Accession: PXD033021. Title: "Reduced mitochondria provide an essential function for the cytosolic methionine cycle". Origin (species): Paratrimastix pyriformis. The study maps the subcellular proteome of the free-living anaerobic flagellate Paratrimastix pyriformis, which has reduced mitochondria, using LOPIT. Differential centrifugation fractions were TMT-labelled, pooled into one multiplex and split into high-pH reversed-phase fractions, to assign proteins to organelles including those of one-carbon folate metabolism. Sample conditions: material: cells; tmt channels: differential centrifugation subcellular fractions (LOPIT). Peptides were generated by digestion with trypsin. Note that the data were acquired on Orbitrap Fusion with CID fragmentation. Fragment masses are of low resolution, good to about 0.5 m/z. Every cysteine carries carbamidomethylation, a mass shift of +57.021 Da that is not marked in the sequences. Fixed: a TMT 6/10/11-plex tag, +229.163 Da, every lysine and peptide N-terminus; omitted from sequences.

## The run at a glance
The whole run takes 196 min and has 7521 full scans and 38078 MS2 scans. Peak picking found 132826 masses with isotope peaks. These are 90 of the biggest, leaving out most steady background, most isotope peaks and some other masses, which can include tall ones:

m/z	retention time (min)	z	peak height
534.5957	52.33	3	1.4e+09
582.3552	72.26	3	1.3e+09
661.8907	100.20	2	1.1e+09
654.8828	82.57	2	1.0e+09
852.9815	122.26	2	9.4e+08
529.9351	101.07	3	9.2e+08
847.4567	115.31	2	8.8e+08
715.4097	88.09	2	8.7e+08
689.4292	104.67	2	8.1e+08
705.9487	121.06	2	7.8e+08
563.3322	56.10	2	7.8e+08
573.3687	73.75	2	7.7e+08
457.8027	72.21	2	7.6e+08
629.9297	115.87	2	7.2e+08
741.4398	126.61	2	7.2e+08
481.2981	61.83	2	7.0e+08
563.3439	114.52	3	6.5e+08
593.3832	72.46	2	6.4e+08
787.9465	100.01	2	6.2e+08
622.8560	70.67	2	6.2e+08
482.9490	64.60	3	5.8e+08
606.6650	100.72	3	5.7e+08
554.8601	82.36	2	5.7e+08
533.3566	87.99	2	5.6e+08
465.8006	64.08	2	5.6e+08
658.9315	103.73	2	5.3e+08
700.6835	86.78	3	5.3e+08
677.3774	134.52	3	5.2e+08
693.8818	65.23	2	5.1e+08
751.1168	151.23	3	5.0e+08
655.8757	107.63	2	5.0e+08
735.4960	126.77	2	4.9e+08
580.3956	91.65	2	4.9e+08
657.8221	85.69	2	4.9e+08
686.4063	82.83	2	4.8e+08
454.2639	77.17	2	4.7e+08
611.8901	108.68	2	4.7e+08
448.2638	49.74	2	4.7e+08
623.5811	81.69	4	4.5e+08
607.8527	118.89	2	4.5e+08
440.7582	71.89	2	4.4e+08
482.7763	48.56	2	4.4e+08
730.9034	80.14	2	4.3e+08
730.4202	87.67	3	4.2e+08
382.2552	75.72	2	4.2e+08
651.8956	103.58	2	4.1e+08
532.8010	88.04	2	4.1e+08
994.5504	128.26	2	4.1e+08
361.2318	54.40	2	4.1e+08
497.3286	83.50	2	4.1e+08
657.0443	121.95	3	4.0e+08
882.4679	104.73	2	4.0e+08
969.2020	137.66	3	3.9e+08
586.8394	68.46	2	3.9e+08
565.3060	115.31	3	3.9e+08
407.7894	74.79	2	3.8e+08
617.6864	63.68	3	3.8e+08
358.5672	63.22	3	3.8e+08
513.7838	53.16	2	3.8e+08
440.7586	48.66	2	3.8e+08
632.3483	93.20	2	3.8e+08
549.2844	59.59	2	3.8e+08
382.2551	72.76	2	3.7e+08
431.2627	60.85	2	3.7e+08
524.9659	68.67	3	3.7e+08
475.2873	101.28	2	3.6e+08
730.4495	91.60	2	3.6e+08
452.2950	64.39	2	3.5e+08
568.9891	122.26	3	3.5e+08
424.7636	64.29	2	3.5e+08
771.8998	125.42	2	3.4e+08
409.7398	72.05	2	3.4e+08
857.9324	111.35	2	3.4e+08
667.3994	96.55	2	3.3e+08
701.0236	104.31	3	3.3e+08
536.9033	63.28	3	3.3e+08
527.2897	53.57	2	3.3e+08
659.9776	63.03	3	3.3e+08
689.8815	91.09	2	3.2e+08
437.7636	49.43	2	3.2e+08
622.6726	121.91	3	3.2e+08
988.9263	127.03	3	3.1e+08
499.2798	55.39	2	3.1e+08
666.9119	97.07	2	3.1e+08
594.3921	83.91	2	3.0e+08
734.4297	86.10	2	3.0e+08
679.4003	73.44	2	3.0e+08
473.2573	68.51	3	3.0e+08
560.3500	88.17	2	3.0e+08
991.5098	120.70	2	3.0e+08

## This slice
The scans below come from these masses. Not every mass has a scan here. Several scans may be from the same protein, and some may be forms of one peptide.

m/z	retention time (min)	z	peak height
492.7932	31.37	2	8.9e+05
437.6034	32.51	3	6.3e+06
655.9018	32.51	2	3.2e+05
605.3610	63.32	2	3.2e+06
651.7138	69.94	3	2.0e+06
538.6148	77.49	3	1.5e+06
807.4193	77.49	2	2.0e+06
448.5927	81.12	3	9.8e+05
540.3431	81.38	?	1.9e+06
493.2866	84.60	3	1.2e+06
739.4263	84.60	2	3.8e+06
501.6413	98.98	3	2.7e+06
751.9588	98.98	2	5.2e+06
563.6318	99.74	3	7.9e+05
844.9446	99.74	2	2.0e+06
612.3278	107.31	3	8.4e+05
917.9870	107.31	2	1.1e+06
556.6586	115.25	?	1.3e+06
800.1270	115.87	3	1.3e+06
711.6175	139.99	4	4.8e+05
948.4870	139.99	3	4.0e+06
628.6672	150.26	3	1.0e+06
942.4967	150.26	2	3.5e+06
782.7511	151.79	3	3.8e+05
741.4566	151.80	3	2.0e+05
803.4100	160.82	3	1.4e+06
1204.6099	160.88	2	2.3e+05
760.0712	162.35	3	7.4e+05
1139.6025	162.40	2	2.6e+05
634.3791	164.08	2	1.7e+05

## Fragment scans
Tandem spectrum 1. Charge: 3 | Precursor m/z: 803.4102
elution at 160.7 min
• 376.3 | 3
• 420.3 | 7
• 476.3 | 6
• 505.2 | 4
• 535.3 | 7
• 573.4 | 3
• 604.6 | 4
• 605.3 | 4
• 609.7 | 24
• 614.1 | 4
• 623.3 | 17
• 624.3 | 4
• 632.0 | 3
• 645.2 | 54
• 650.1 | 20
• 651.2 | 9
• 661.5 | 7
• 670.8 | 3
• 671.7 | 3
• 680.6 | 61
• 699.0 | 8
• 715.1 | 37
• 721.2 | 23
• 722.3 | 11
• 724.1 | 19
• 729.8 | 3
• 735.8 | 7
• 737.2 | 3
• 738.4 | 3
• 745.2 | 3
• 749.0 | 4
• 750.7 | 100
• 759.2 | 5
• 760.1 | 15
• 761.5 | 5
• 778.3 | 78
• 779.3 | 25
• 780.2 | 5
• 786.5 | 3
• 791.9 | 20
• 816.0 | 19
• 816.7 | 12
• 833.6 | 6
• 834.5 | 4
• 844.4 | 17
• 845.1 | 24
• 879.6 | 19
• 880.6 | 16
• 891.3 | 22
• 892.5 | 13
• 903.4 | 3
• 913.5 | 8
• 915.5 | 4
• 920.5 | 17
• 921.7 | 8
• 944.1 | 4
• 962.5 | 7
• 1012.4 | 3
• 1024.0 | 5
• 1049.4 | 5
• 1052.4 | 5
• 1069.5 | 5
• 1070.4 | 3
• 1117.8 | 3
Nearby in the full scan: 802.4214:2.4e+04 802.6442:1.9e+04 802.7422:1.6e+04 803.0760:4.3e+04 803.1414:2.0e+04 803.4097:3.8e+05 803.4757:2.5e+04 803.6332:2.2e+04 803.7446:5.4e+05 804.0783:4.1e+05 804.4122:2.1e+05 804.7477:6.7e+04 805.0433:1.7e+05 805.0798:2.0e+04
Plausible peptides:
1. FVFPLSPEAAASALGADDGGMR | very strong, 99%
Ions assigned: y4+ at 420.3, y5+ at 535.3, y6+ at 650.1, y7+ at 721.2, y8+ at 778.3, y9+ at 891.3, y10+ at 962.5, y11+ at 1049.4, y18++ at 845.1, b2+ at 476.3, b3+ at 623.3, b6+ at 920.5, b11++ at 680.6, b12++ at 724.1, b14++ at 816.0, b15++ at 844.4, b3-H2O+ at 605.3, b12-H2O++ at 715.1, b13-H2O++ at 750.7, b3+ M+1 at 624.3, y6+ M+1 at 651.2, y7+ M+1 at 722.3, y8+ M+1 at 779.3, b6+ M+1 at 921.7

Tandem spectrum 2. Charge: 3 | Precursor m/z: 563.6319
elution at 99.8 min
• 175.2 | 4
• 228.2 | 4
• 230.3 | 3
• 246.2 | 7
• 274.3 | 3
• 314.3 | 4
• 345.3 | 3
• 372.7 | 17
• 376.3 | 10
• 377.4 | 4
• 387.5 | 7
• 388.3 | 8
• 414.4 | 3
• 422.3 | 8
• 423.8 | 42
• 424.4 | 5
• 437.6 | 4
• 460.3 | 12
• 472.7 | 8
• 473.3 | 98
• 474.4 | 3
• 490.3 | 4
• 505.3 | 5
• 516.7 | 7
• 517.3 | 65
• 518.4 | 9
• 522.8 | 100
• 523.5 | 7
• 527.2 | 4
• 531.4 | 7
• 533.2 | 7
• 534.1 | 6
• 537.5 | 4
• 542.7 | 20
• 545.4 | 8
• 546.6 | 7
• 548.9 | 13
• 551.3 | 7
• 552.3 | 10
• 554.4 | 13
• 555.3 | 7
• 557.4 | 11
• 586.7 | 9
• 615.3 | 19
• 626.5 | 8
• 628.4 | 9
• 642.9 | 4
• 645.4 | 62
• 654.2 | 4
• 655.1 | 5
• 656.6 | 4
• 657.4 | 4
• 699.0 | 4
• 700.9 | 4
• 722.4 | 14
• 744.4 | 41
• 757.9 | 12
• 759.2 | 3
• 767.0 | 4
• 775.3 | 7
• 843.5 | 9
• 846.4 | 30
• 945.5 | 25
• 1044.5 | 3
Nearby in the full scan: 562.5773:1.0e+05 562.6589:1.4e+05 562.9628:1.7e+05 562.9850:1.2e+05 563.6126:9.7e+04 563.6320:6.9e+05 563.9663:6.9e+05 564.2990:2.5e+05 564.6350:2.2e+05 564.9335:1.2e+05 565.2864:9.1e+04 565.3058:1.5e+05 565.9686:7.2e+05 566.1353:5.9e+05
Plausible peptides:
1. DAPDFAVVQGDVAR | very strong, 99%
Ions assigned: y1+ at 175.2, y2+ at 246.2, y4+ at 460.3, y5+ at 517.3, y6+ at 645.4, y7+ at 744.4, y7++ at 372.7, y8+ at 843.5, y8++ at 422.3, y10++ at 531.4, b6+ at 846.4, b6++ at 423.8, b7+ at 945.5, b7++ at 473.3, b8++ at 522.8, b9++ at 586.7, b10++ at 615.3, b12++ at 722.4, b13++ at 757.9, y2-H2O+ at 228.2, b4+ or y12-H2O++ at 628.4, y5+ M+1 at 518.4

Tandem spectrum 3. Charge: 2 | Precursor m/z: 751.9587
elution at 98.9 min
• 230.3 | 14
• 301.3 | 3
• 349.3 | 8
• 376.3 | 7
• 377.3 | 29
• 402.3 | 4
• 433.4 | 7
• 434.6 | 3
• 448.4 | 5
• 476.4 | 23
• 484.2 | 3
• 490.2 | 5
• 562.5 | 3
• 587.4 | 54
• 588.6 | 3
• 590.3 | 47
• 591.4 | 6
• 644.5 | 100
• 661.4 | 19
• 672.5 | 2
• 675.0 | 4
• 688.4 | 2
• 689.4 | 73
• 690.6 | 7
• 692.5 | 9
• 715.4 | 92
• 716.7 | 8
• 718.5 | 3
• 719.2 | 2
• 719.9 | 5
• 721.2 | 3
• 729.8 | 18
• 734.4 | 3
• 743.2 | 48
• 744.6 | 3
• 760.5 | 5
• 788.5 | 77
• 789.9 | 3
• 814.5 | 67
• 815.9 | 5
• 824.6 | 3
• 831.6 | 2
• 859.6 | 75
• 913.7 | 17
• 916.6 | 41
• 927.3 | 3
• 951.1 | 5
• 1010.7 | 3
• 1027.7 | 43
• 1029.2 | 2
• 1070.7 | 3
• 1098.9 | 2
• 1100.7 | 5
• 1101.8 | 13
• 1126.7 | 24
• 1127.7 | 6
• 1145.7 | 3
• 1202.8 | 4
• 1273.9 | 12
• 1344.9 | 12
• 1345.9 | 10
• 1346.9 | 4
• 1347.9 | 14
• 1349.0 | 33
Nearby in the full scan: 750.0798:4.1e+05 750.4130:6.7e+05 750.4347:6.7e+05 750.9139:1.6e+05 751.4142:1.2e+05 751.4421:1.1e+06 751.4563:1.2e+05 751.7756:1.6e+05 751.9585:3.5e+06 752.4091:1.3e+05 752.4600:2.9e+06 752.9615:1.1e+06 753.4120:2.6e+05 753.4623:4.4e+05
Plausible peptides:
1. FVNVVAGPGGK | very strong, 99%
Ions assigned: y1+ at 376.3, y2+ at 433.4, y3+ at 490.2, y4+ at 587.4, y5+ at 644.5, y6+ at 715.4, y7+ at 814.5, y8+ at 913.7, y9+ at 1027.7, y10+ at 1126.7, b1+ at 377.3, b2+ at 476.4, b3+ at 590.3, b4+ at 689.4, b5+ at 788.5, b6+ at 859.6, b7+ at 916.6, b9+ at 1070.7, b10+ at 1127.7, y9-NH3+ at 1010.7, b4-NH3+ at 672.5, a1+ at 349.3, a2+ at 448.4, a3+ at 562.5, a4+ at 661.4, a5+ at 760.5, a6+ at 831.6, prec-H2O++ at 743.2, y4+ M+1 at 588.6, b3+ M+1 at 591.4, b4+ M+1 at 690.6

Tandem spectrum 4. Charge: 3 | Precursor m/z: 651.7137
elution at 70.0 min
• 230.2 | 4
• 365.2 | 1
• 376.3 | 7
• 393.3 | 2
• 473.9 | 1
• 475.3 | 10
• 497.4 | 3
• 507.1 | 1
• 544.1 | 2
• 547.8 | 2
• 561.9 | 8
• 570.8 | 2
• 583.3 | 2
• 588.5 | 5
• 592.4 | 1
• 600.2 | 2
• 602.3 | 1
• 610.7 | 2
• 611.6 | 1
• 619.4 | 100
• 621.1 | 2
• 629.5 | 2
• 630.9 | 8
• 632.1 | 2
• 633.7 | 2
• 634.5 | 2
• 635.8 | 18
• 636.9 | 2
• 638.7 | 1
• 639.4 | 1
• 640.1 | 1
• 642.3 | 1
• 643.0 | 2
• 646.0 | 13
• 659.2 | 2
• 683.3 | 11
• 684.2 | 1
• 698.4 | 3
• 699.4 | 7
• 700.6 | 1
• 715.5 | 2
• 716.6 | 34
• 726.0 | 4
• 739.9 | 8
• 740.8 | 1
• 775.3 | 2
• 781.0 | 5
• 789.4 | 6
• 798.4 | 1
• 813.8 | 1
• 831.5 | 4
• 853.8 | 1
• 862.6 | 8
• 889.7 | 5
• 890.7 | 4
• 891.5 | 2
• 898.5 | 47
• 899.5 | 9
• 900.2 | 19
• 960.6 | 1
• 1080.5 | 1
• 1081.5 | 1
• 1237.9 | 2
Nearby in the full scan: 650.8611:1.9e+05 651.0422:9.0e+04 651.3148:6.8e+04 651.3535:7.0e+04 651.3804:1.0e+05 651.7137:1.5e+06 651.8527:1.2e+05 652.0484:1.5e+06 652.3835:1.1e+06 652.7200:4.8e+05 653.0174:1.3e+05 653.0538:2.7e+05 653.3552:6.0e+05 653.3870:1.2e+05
Plausible peptides:
1. YNEKEDQIVK | very strong, 99%
Ions assigned: y1+ at 376.3, y2+ at 475.3, y3+ at 588.5, y4+ at 716.6, y5+ at 831.5, b1+ at 393.3, b4++ at 497.4, b5++ at 561.9, b6+ at 1237.9, b6++ at 619.4, b7++ at 683.3, b8++ at 739.9, b9++ at 789.4, y4-H2O+ at 698.4, y4-NH3+ at 699.4, prec-H2O+++ at 646.0, y4-NH3+ M+1 at 700.6

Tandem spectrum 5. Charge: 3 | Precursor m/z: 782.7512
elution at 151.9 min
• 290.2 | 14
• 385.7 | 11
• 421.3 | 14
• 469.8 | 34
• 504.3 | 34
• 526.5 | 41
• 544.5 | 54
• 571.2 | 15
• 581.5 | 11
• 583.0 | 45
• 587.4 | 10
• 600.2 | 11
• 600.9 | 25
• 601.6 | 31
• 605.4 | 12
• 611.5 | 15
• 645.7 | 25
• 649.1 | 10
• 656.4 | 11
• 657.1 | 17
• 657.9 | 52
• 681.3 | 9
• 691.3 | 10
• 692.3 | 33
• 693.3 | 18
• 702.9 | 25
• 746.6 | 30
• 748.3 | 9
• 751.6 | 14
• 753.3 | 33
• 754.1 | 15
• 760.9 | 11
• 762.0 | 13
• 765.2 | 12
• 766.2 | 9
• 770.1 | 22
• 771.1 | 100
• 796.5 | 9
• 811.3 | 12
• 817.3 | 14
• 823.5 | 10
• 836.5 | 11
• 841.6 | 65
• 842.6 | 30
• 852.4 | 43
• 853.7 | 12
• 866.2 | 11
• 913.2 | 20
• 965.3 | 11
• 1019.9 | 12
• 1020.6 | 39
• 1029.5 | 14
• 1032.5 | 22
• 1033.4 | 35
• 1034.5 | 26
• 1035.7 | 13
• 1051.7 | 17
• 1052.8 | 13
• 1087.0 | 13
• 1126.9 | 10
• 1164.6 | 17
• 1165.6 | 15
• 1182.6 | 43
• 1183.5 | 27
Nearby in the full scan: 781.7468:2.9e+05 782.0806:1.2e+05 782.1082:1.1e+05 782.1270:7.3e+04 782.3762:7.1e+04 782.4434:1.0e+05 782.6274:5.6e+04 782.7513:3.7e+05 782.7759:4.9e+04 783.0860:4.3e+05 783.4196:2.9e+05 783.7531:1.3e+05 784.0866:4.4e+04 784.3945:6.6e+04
Plausible peptides: no confident match

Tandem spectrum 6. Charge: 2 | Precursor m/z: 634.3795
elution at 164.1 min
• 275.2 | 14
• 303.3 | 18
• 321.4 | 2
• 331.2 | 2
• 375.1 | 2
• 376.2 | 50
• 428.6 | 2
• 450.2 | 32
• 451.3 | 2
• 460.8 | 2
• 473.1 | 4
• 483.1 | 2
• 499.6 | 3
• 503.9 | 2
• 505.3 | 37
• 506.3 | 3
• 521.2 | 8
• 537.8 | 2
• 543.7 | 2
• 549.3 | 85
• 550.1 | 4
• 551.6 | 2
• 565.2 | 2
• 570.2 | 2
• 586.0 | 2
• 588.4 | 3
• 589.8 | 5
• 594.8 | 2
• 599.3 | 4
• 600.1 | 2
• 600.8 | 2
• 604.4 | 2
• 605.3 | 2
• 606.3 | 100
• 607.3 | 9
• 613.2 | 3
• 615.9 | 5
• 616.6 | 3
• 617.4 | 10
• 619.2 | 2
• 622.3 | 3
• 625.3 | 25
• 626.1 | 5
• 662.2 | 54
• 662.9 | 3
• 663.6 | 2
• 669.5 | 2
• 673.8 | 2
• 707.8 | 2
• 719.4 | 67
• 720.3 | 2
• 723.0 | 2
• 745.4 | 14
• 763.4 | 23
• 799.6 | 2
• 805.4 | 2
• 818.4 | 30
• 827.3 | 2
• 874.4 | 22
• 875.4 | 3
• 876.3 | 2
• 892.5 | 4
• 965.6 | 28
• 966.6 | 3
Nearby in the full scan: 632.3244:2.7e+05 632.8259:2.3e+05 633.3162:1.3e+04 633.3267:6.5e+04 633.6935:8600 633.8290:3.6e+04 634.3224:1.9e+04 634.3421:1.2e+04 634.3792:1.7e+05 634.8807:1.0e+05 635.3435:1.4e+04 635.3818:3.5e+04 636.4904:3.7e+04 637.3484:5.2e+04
Plausible peptides: unknown

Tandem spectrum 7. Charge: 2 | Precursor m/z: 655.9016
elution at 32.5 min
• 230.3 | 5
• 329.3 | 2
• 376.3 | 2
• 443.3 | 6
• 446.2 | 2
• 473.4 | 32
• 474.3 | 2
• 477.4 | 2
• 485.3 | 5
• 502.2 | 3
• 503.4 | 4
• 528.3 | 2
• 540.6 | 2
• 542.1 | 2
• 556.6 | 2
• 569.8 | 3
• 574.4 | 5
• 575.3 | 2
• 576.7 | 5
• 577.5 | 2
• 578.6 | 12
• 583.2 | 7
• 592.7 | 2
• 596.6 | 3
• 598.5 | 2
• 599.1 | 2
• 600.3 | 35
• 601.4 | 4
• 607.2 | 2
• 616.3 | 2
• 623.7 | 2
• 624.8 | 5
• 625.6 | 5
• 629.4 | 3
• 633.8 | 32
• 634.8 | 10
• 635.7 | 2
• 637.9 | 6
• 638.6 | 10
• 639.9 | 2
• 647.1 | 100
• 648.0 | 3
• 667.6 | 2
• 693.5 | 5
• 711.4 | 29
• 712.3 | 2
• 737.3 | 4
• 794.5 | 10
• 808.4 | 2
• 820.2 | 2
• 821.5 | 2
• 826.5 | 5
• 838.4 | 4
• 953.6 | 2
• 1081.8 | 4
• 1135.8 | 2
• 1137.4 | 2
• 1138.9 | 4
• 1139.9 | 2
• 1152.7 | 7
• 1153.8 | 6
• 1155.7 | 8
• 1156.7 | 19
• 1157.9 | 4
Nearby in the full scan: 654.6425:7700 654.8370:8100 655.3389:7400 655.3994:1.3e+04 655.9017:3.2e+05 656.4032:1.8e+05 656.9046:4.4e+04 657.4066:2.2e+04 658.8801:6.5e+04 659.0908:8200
Plausible peptides:
1. VRDHTPK | very strong, 99%
Ions assigned: y1+ at 376.3, y2+ at 473.4, y3+ at 574.4, y4+ at 711.4, y5+ at 826.5, b2+ at 485.3, b3+ at 600.3, b4+ at 737.3, b5+ at 838.4, b5-NH3+ at 821.5, prec-H2O++ at 647.1, y2+ M+1 at 474.3, y3+ M+1 at 575.3, b3+ M+1 at 601.4, y4+ M+1 at 712.3

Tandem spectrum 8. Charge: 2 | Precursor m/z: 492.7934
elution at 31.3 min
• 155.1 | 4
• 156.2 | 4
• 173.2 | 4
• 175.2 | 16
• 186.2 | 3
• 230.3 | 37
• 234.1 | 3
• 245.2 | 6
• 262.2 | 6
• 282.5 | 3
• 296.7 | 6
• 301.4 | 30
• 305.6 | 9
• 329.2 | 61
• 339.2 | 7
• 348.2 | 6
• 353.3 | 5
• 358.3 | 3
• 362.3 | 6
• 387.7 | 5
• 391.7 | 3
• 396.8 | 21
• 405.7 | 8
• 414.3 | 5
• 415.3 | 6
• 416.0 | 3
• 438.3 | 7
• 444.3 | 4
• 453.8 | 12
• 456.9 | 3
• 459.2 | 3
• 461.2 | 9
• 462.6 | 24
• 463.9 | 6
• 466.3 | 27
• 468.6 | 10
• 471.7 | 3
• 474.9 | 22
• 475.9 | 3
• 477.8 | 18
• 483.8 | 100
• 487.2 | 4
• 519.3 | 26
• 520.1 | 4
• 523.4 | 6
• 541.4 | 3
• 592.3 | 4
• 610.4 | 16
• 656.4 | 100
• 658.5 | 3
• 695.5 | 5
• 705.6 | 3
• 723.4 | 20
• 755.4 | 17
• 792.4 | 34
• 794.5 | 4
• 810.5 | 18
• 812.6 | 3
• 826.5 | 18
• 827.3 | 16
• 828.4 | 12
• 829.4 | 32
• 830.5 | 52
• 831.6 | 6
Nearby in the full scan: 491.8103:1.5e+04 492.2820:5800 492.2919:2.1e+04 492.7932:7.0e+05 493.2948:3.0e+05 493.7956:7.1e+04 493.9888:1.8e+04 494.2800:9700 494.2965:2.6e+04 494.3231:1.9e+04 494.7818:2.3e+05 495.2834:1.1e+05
Plausible peptides:
1. VHGSLSR | very strong, 99%
Ions assigned: y1+ at 175.2, y2+ at 262.2, y5+ at 519.3, y6+ at 656.4, b1+ at 329.2, b2+ at 466.3, b3+ at 523.4, b4+ at 610.4, b4++ at 305.6, b5+ at 723.4, b6+ at 810.5, y3-NH3+ at 358.3, y4-H2O+ at 444.3, b4-H2O+ at 592.3, b6-H2O+ at 792.4, a1+ at 301.4, a2+ at 438.3, prec-H2O++ at 483.8

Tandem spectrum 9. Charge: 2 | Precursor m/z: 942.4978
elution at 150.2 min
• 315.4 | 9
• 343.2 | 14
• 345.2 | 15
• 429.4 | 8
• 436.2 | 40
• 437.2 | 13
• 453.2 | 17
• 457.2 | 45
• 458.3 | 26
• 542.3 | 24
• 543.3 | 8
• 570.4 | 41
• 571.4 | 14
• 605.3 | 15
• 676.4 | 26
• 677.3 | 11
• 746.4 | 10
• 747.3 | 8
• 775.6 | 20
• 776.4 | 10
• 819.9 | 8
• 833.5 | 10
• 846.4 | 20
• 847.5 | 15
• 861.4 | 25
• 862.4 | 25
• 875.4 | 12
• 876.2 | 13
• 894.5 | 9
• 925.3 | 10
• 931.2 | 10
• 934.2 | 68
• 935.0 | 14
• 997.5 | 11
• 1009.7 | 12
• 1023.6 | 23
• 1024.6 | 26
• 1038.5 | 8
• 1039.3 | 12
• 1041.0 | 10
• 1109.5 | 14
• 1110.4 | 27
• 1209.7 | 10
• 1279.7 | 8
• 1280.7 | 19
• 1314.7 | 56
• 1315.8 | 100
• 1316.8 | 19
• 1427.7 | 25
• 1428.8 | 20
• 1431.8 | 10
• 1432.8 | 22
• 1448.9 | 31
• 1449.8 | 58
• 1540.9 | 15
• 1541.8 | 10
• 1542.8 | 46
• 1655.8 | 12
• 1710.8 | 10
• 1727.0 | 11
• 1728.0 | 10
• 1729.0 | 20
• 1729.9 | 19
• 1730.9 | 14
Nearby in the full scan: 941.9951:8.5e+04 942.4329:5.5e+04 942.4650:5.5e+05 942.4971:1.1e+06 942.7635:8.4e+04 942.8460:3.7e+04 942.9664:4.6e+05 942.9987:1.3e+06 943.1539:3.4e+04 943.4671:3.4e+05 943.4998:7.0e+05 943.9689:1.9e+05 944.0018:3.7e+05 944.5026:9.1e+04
Plausible peptides:
1. LNLPNLEYFDFNR | very strong, 99%
Ions assigned: y3+ at 436.2, y6+ at 861.4, y10+ at 1314.7, y11+ at 1427.7, b1+ at 343.2, b2+ at 457.2, b3+ at 570.4, b6+ at 894.5, b7+ at 1023.6, b10+ at 1448.9, b9-H2O+ at 1315.8, b10-NH3+ at 1431.8, a1+ at 315.4, a2+ at 429.4, a3+ at 542.3, y3+ M+1 at 437.2, b3+ M+1 at 571.4, b9-H2O+ M+1 at 1316.8, y11+ M+1 at 1428.8

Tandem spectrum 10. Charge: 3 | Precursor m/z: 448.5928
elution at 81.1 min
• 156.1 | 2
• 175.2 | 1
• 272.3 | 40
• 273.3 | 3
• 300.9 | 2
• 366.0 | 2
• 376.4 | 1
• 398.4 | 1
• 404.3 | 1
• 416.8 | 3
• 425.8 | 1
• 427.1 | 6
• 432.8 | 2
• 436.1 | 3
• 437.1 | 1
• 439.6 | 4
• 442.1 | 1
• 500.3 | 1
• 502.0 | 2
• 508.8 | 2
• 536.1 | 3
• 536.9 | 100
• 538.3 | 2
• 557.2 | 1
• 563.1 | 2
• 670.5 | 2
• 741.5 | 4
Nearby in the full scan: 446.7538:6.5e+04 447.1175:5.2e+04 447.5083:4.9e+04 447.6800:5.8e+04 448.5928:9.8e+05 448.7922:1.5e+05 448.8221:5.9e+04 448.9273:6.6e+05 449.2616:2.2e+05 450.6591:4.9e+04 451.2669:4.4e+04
Plausible peptides:
1. RVDFPIDPR | moderate, 70%
Ions assigned: y2+ at 272.3, b7++ at 536.9

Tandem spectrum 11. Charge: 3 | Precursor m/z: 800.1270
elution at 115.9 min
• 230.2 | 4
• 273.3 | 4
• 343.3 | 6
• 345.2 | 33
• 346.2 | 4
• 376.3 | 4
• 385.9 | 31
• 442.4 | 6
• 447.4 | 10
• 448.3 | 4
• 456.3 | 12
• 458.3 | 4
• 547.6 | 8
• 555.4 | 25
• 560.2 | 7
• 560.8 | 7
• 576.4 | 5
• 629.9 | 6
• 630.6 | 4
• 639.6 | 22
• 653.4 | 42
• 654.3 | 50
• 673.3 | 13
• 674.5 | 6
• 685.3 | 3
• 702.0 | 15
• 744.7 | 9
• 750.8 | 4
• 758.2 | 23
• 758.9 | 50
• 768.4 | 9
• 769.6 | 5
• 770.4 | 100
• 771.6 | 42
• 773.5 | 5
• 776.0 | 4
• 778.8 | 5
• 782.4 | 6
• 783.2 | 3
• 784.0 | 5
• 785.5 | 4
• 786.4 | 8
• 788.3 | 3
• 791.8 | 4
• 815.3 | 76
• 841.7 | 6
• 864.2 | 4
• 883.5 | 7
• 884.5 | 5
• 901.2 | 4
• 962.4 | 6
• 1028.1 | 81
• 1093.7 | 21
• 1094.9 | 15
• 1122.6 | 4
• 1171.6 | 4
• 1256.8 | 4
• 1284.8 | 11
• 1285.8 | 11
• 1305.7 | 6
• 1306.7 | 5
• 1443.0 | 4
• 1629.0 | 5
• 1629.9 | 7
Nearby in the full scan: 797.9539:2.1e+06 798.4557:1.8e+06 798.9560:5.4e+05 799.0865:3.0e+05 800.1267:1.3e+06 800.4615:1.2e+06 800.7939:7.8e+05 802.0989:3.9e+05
Plausible peptides:
1. DPRPNVNPWPLLPPEAK | very strong, 99%
Ions assigned: y1+ at 376.3, y2+ at 447.4, y3+ at 576.4, y4+ at 673.3, y5+ at 770.4, y5++ at 385.9, y6+ at 883.5, y8+ at 1093.7, y8++ at 547.6, y14++ at 901.2, b1+ at 345.2, b9+ at 1305.7, b10++ at 702.0, b11++ at 758.9, b12+ at 1629.0, b12++ at 815.3, y12-H2O++ at 786.4, b9++ or y15+++ at 653.4, y2+ M+1 at 448.3, y4+ M+1 at 674.5, y5+ M+1 at 771.6, y6+ M+1 at 884.5, y8+ M+1 at 1094.9, b9+ M+1 at 1306.7

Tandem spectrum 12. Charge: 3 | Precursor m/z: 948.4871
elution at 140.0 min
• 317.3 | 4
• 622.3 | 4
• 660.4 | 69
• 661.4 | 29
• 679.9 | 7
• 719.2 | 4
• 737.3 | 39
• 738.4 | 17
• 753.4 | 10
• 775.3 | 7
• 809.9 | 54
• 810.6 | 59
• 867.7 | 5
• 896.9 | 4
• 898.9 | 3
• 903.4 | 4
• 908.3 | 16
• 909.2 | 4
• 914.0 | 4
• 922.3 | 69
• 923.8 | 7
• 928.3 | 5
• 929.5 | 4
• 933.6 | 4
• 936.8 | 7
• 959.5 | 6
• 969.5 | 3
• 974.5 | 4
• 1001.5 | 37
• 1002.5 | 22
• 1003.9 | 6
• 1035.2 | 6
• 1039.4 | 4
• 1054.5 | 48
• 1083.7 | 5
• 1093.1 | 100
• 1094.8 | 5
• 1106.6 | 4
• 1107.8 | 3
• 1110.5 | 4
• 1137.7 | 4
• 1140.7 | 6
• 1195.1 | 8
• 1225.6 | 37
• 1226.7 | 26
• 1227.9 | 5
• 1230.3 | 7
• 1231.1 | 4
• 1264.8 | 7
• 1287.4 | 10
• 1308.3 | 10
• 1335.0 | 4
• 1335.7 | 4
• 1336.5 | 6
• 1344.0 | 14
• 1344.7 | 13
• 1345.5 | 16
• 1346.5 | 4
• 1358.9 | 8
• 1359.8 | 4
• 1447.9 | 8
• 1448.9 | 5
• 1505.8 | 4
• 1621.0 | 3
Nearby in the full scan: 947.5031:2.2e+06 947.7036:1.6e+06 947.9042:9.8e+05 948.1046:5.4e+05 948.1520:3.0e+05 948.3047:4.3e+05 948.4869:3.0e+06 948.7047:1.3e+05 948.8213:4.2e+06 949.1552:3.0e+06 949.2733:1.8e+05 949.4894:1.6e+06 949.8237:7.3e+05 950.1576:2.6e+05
Plausible peptides:
1. STFGDGNMADLFKPEDGFALPR | very strong, 99%
Ions assigned: y6+ at 660.4, y7+ at 775.3, y9+ at 1001.5, y10+ at 1358.9, y10++ at 679.9, y11+ at 1505.8, y11++ at 753.4, y12++ at 809.9, y13++ at 867.7, y17++ at 1054.5, b1+ at 317.3, b4+ at 622.3, b5+ at 737.3, b7+ at 908.3, b8+ at 1039.4, b9+ at 1110.5, b10+ at 1225.6, b13++ at 922.3, b15++ at 1035.2, b19++ at 1230.3, y15-H2O++ at 959.5, y6+ M+1 at 661.4, b5+ M+1 at 738.4, b7+ M+1 at 909.2, y9+ M+1 at 1002.5, b10+ M+1 at 1226.7, y10+ M+1 at 1359.8

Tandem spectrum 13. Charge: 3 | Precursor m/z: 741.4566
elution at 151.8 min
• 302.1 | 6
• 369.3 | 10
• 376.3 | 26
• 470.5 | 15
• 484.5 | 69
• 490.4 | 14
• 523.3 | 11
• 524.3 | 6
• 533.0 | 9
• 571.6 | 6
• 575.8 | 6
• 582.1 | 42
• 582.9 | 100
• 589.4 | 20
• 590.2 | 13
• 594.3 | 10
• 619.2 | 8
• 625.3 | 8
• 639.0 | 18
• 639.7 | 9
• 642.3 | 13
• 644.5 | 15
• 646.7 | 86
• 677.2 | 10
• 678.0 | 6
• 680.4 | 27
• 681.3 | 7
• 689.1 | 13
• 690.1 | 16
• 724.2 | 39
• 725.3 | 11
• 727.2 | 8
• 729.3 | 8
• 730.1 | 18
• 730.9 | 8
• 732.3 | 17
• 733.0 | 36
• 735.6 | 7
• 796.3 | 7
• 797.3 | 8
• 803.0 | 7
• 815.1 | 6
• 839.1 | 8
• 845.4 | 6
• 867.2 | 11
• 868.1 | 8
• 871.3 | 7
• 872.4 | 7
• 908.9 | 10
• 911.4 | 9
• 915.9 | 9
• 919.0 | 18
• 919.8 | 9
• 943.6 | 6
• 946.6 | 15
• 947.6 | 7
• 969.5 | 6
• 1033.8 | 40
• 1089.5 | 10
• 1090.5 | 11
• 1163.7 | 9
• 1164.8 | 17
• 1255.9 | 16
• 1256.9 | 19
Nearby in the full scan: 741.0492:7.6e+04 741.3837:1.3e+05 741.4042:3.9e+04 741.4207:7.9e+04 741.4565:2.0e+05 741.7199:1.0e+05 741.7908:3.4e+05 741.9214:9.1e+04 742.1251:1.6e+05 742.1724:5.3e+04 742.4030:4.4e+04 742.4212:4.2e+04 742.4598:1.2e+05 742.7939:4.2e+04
Plausible peptides:
1. GKPPEPLVTILETLTR | very strong, 99%
Ions assigned: y4+ at 490.4, y8+ at 946.6, y9++ at 523.3, y11+ at 1255.9, b2+ at 644.5, b5++ at 484.5, b6++ at 533.0, b7++ at 589.4, b8++ at 639.0, b12++ at 867.2, prec-H2O+++ at 735.6, y8+ M+1 at 947.6

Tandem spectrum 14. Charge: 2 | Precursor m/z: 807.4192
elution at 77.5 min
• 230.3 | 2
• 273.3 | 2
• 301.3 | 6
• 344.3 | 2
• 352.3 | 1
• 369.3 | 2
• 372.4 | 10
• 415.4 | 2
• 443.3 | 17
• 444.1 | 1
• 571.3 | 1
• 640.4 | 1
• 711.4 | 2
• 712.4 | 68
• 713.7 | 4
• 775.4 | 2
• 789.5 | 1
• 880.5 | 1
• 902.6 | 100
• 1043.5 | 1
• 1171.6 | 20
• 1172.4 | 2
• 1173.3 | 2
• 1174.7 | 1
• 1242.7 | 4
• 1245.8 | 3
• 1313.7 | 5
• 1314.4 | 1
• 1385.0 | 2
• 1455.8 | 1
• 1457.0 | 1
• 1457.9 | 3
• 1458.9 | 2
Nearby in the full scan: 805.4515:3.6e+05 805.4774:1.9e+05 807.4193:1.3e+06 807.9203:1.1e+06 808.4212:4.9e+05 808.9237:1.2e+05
Plausible peptides:
1. AAAPGDPAYMAPPR | very strong, 99%
Ions assigned: y3+ at 369.3, y8+ at 902.6, y11+ at 1171.6, y12+ at 1242.7, y13+ at 1313.7, b1+ at 301.3, b2+ at 372.4, b3+ at 443.3, b6+ at 712.4, b10+ at 1174.7, b11+ at 1245.8, a1+ at 273.3, a2+ at 344.3, a3+ at 415.4

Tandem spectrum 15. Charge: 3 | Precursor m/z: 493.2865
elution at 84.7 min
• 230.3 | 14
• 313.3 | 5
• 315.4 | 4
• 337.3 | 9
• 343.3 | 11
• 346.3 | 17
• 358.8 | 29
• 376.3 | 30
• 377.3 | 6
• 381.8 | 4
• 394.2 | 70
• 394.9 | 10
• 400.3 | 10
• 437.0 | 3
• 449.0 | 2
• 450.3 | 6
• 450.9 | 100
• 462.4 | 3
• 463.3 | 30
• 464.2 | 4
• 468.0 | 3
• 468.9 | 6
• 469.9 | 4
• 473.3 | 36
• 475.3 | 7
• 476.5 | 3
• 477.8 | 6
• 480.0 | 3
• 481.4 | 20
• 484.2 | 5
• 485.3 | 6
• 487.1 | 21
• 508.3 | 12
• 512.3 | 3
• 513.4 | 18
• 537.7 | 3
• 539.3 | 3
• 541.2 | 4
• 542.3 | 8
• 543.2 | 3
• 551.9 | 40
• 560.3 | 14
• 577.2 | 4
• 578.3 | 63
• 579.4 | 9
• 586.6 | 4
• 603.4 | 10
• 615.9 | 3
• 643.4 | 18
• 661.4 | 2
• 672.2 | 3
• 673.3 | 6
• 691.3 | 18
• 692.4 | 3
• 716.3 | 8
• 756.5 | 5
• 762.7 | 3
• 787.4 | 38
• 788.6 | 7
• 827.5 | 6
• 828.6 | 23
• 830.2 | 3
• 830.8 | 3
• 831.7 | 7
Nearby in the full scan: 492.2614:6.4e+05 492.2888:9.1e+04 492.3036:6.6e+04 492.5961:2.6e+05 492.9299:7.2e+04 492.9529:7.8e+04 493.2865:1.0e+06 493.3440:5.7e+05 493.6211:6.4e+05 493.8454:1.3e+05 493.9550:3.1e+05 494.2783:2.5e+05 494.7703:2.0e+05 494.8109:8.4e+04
Plausible peptides:
1. AAACLAIDSK | very strong, 99%
Ions assigned: y1+ at 376.3, y2+ at 463.3, y3+ at 578.3, y4+ at 691.3, y4++ at 346.3, y5++ at 381.8, b4+ at 603.4, b5+ at 716.3, b5++ at 358.8, b6+ at 787.4, b6++ at 394.2, b7++ at 450.9, b8++ at 508.3, b9++ at 551.9, y3-H2O+ at 560.3, y1+ M+1 at 377.3, y2+ M+1 at 464.2, y3+ M+1 at 579.4, y4+ M+1 at 692.4, b6+ M+1 at 788.6

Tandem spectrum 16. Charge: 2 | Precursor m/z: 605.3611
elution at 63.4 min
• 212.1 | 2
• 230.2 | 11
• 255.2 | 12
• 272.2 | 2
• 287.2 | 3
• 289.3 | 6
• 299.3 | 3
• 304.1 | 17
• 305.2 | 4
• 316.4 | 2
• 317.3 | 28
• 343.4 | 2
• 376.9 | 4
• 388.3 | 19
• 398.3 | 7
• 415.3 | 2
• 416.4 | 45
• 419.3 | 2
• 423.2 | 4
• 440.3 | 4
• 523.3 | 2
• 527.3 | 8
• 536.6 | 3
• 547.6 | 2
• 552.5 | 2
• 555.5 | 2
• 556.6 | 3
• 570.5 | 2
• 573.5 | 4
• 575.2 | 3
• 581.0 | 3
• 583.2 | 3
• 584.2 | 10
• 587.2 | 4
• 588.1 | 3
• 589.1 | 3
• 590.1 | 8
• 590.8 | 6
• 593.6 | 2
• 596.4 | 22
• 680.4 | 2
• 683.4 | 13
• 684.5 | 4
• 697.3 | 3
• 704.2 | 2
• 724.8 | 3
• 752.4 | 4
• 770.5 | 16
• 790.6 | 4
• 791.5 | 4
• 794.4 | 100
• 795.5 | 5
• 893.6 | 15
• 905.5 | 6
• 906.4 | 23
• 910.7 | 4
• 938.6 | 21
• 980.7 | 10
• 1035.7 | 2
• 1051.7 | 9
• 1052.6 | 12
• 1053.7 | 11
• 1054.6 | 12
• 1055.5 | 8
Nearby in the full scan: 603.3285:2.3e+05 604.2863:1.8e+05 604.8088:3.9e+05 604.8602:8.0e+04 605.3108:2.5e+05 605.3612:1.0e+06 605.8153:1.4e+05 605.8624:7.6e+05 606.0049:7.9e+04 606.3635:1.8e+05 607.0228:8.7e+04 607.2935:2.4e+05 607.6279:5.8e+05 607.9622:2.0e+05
Plausible peptides:
1. SVPAVSPAPR | very strong, 99%
Ions assigned: y2+ at 272.2, y4+ at 440.3, y5+ at 527.3, y8+ at 794.4, y9+ at 893.6, b1+ at 317.3, b2+ at 416.4, b5+ at 683.4, b6+ at 770.5, b8+ at 938.6, b9+ at 1035.7, y4-NH3+ at 423.2, b2-H2O+ at 398.3, a1+ at 289.3, a2+ at 388.3, y2-NH3+ or y5-H2O++ at 255.2, prec-H2O++ at 596.4, b5+ M+1 at 684.5, y8+ M+1 at 795.5

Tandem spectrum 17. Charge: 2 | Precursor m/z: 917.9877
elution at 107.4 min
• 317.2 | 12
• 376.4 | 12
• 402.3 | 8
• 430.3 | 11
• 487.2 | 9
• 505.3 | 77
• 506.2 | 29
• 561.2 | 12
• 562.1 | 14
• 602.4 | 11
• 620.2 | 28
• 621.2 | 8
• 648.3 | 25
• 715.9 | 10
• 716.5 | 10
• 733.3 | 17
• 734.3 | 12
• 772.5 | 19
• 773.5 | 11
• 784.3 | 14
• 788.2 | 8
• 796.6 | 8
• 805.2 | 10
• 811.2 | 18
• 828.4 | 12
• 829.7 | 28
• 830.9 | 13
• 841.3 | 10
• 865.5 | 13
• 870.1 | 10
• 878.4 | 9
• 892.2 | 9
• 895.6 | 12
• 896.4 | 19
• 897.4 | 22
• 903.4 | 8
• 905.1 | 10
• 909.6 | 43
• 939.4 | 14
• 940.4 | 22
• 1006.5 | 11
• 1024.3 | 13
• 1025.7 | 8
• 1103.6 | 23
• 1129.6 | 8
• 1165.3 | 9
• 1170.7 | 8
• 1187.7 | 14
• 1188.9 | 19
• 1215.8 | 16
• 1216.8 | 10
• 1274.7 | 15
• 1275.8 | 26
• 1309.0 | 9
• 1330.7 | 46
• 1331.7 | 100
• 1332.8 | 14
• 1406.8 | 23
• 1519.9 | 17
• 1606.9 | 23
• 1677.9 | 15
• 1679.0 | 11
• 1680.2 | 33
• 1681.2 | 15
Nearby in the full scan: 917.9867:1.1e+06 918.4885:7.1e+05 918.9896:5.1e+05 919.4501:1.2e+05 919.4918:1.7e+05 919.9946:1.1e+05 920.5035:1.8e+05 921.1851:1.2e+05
Plausible peptides:
1. SLMSYQYIDEK | very strong, 99%
Ions assigned: y1+ at 376.4, y2+ at 505.3, y3+ at 620.2, y4+ at 733.3, y5+ at 896.4, y6+ at 1024.3, y7+ at 1187.7, y8+ at 1274.7, b1+ at 317.2, b2+ at 430.3, b3+ at 561.2, b4+ at 648.3, b6+ at 939.4, b8+ at 1215.8, b9+ at 1330.7, y2-H2O+ at 487.2, y3-H2O+ at 602.4, y5-H2O+ at 878.4, y6-H2O+ at 1006.5, a2+ at 402.3, y2+ M+1 at 506.2, y3+ M+1 at 621.2, b8+ M+1 at 1216.8

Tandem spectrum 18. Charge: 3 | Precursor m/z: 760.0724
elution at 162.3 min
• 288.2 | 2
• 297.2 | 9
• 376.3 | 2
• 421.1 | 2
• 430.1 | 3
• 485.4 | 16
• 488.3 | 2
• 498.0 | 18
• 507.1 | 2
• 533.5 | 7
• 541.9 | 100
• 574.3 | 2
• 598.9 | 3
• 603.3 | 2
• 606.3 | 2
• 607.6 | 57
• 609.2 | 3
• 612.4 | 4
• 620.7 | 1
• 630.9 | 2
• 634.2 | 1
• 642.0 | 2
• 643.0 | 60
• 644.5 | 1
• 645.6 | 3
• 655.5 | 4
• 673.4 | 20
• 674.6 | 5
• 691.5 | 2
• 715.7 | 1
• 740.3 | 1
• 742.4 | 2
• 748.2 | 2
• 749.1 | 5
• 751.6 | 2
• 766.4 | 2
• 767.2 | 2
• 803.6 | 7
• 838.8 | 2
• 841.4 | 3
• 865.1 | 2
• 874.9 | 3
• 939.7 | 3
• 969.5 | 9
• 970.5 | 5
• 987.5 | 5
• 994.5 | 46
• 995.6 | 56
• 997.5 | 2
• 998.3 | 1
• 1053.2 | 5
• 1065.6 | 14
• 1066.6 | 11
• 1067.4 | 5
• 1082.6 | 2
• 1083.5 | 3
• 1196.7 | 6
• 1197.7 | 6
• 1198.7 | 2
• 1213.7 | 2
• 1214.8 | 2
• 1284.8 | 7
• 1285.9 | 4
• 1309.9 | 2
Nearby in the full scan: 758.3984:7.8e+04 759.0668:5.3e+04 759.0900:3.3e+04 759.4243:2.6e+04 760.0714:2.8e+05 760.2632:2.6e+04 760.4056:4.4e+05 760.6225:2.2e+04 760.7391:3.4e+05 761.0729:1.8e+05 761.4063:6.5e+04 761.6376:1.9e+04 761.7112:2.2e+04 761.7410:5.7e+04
Plausible peptides:
1. MVNVPAQLMAPMYDSLLR | very strong, 99%
Ions assigned: y4+ at 488.3, y8+ at 994.5, y8++ at 498.0, y9+ at 1065.6, y9++ at 533.5, y14++ at 803.6, b3+ at 574.3, b4+ at 673.4, b6+ at 841.4, b7+ at 969.5, b7++ at 485.4, b8++ at 541.9, b9++ at 607.6, b10+ at 1284.8, b10++ at 643.0, b11++ at 691.5, b15++ at 939.7, b16++ at 995.6, b4+ M+1 at 674.6, b7+ M+1 at 970.5, y9+ M+1 at 1066.6, b10+ M+1 at 1285.9

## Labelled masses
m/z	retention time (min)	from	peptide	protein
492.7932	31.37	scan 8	VHGSLSR	Small subunit ribosomal protein S30e (A0ABQ8UI56)
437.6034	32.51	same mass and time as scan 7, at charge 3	VRDHTPK	Small subunit ribosomal protein S30e (A0ABQ8UI56)
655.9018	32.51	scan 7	VRDHTPK	Small subunit ribosomal protein S30e (A0ABQ8UI56)
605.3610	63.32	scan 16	SVPAVSPAPR	Epsin (A0ABQ8UU48)
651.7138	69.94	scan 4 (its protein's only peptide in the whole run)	YNEKEDQIVK	Dynein regulatory complex subunit 3 (A0ABQ8UGE3) (rests on one peptide)
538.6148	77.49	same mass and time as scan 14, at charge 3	AAAPGDPAYMAPPR	Uncharacterized protein (A0ABQ8U8V7)
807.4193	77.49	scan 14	AAAPGDPAYMAPPR	Uncharacterized protein (A0ABQ8U8V7)
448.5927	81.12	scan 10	RVDFPIDPR (uncertain)	Epsin (A0ABQ8UU48), if the peptide is right
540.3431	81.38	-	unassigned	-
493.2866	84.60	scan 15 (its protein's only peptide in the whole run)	AAACLAIDSK	26S proteasome non-ATPase regulatory subunit 4 (A0ABQ8USA9) (rests on one peptide)
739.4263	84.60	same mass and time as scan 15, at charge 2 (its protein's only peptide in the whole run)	AAACLAIDSK	26S proteasome non-ATPase regulatory subunit 4 (A0ABQ8USA9) (rests on one peptide)
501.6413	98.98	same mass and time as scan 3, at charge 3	FVNVVAGPGGK	Small subunit ribosomal protein S30e (A0ABQ8UI56)
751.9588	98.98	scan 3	FVNVVAGPGGK	Small subunit ribosomal protein S30e (A0ABQ8UI56)
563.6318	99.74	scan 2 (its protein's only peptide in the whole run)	DAPDFAVVQGDVAR	RNA exonuclease 4 (A0ABQ8UWB7) (rests on one peptide)
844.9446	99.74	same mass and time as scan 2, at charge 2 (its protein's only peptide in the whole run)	DAPDFAVVQGDVAR	RNA exonuclease 4 (A0ABQ8UWB7) (rests on one peptide)
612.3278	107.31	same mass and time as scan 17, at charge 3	SLMSYQYIDEK	Epsin (A0ABQ8UU48)
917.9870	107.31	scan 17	SLMSYQYIDEK	Epsin (A0ABQ8UU48)
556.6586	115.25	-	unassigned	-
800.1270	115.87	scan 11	DPRPNVNPWPLLPPEAK	Uncharacterized protein (A0ABQ8UW39)
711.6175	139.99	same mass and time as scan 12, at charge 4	STFGDGNMADLFKPEDGFALPR	Uncharacterized protein (A0ABQ8UW39)
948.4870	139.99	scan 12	STFGDGNMADLFKPEDGFALPR	Uncharacterized protein (A0ABQ8UW39)
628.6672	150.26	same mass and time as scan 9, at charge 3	LNLPNLEYFDFNR	Uncharacterized protein (A0ABQ8UW39)
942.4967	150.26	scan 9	LNLPNLEYFDFNR	Uncharacterized protein (A0ABQ8UW39)
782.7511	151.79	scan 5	unassigned	-
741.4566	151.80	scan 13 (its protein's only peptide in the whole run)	GKPPEPLVTILETLTR	F-box domain-containing protein (A0ABQ8UQY8) (rests on one peptide)
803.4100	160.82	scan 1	FVFPLSPEAAASALGADDGGMR	Uncharacterized protein (A0ABQ8U8V7)
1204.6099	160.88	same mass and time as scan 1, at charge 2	FVFPLSPEAAASALGADDGGMR	Uncharacterized protein (A0ABQ8U8V7)
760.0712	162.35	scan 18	MVNVPAQLMAPMYDSLLR	Uncharacterized protein (A0ABQ8U8V7)
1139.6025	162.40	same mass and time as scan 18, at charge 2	MVNVPAQLMAPMYDSLLR	Uncharacterized protein (A0ABQ8U8V7)
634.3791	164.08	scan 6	unassigned	-

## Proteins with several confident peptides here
- Scans 1, 14 and 18: 3 peptides of Uncharacterized protein (PAPYR_9221, A0ABQ8U8V7). These scans cover residues 122-139, 146-159 and 356-377 of its 497 residues.
- Scans 3, 7 and 8: 3 peptides of Small subunit ribosomal protein S30e (PAPYR_7495, A0ABQ8UI56). These scans cover residues 311-317, 321-327 and 351-361 of its 379 residues.
- Scans 9, 11 and 12: 3 peptides of Uncharacterized protein (PAPYR_690, A0ABQ8UW39). These scans cover residues 99-111, 145-166 and 175-191 of its 339 residues.
- Scans 16 and 17: 2 peptides of Epsin (PAPYR_635, A0ABQ8UU48). These scans cover residues 191-201 and 346-355 of its 1087 residues. Scan 10 may belong here too.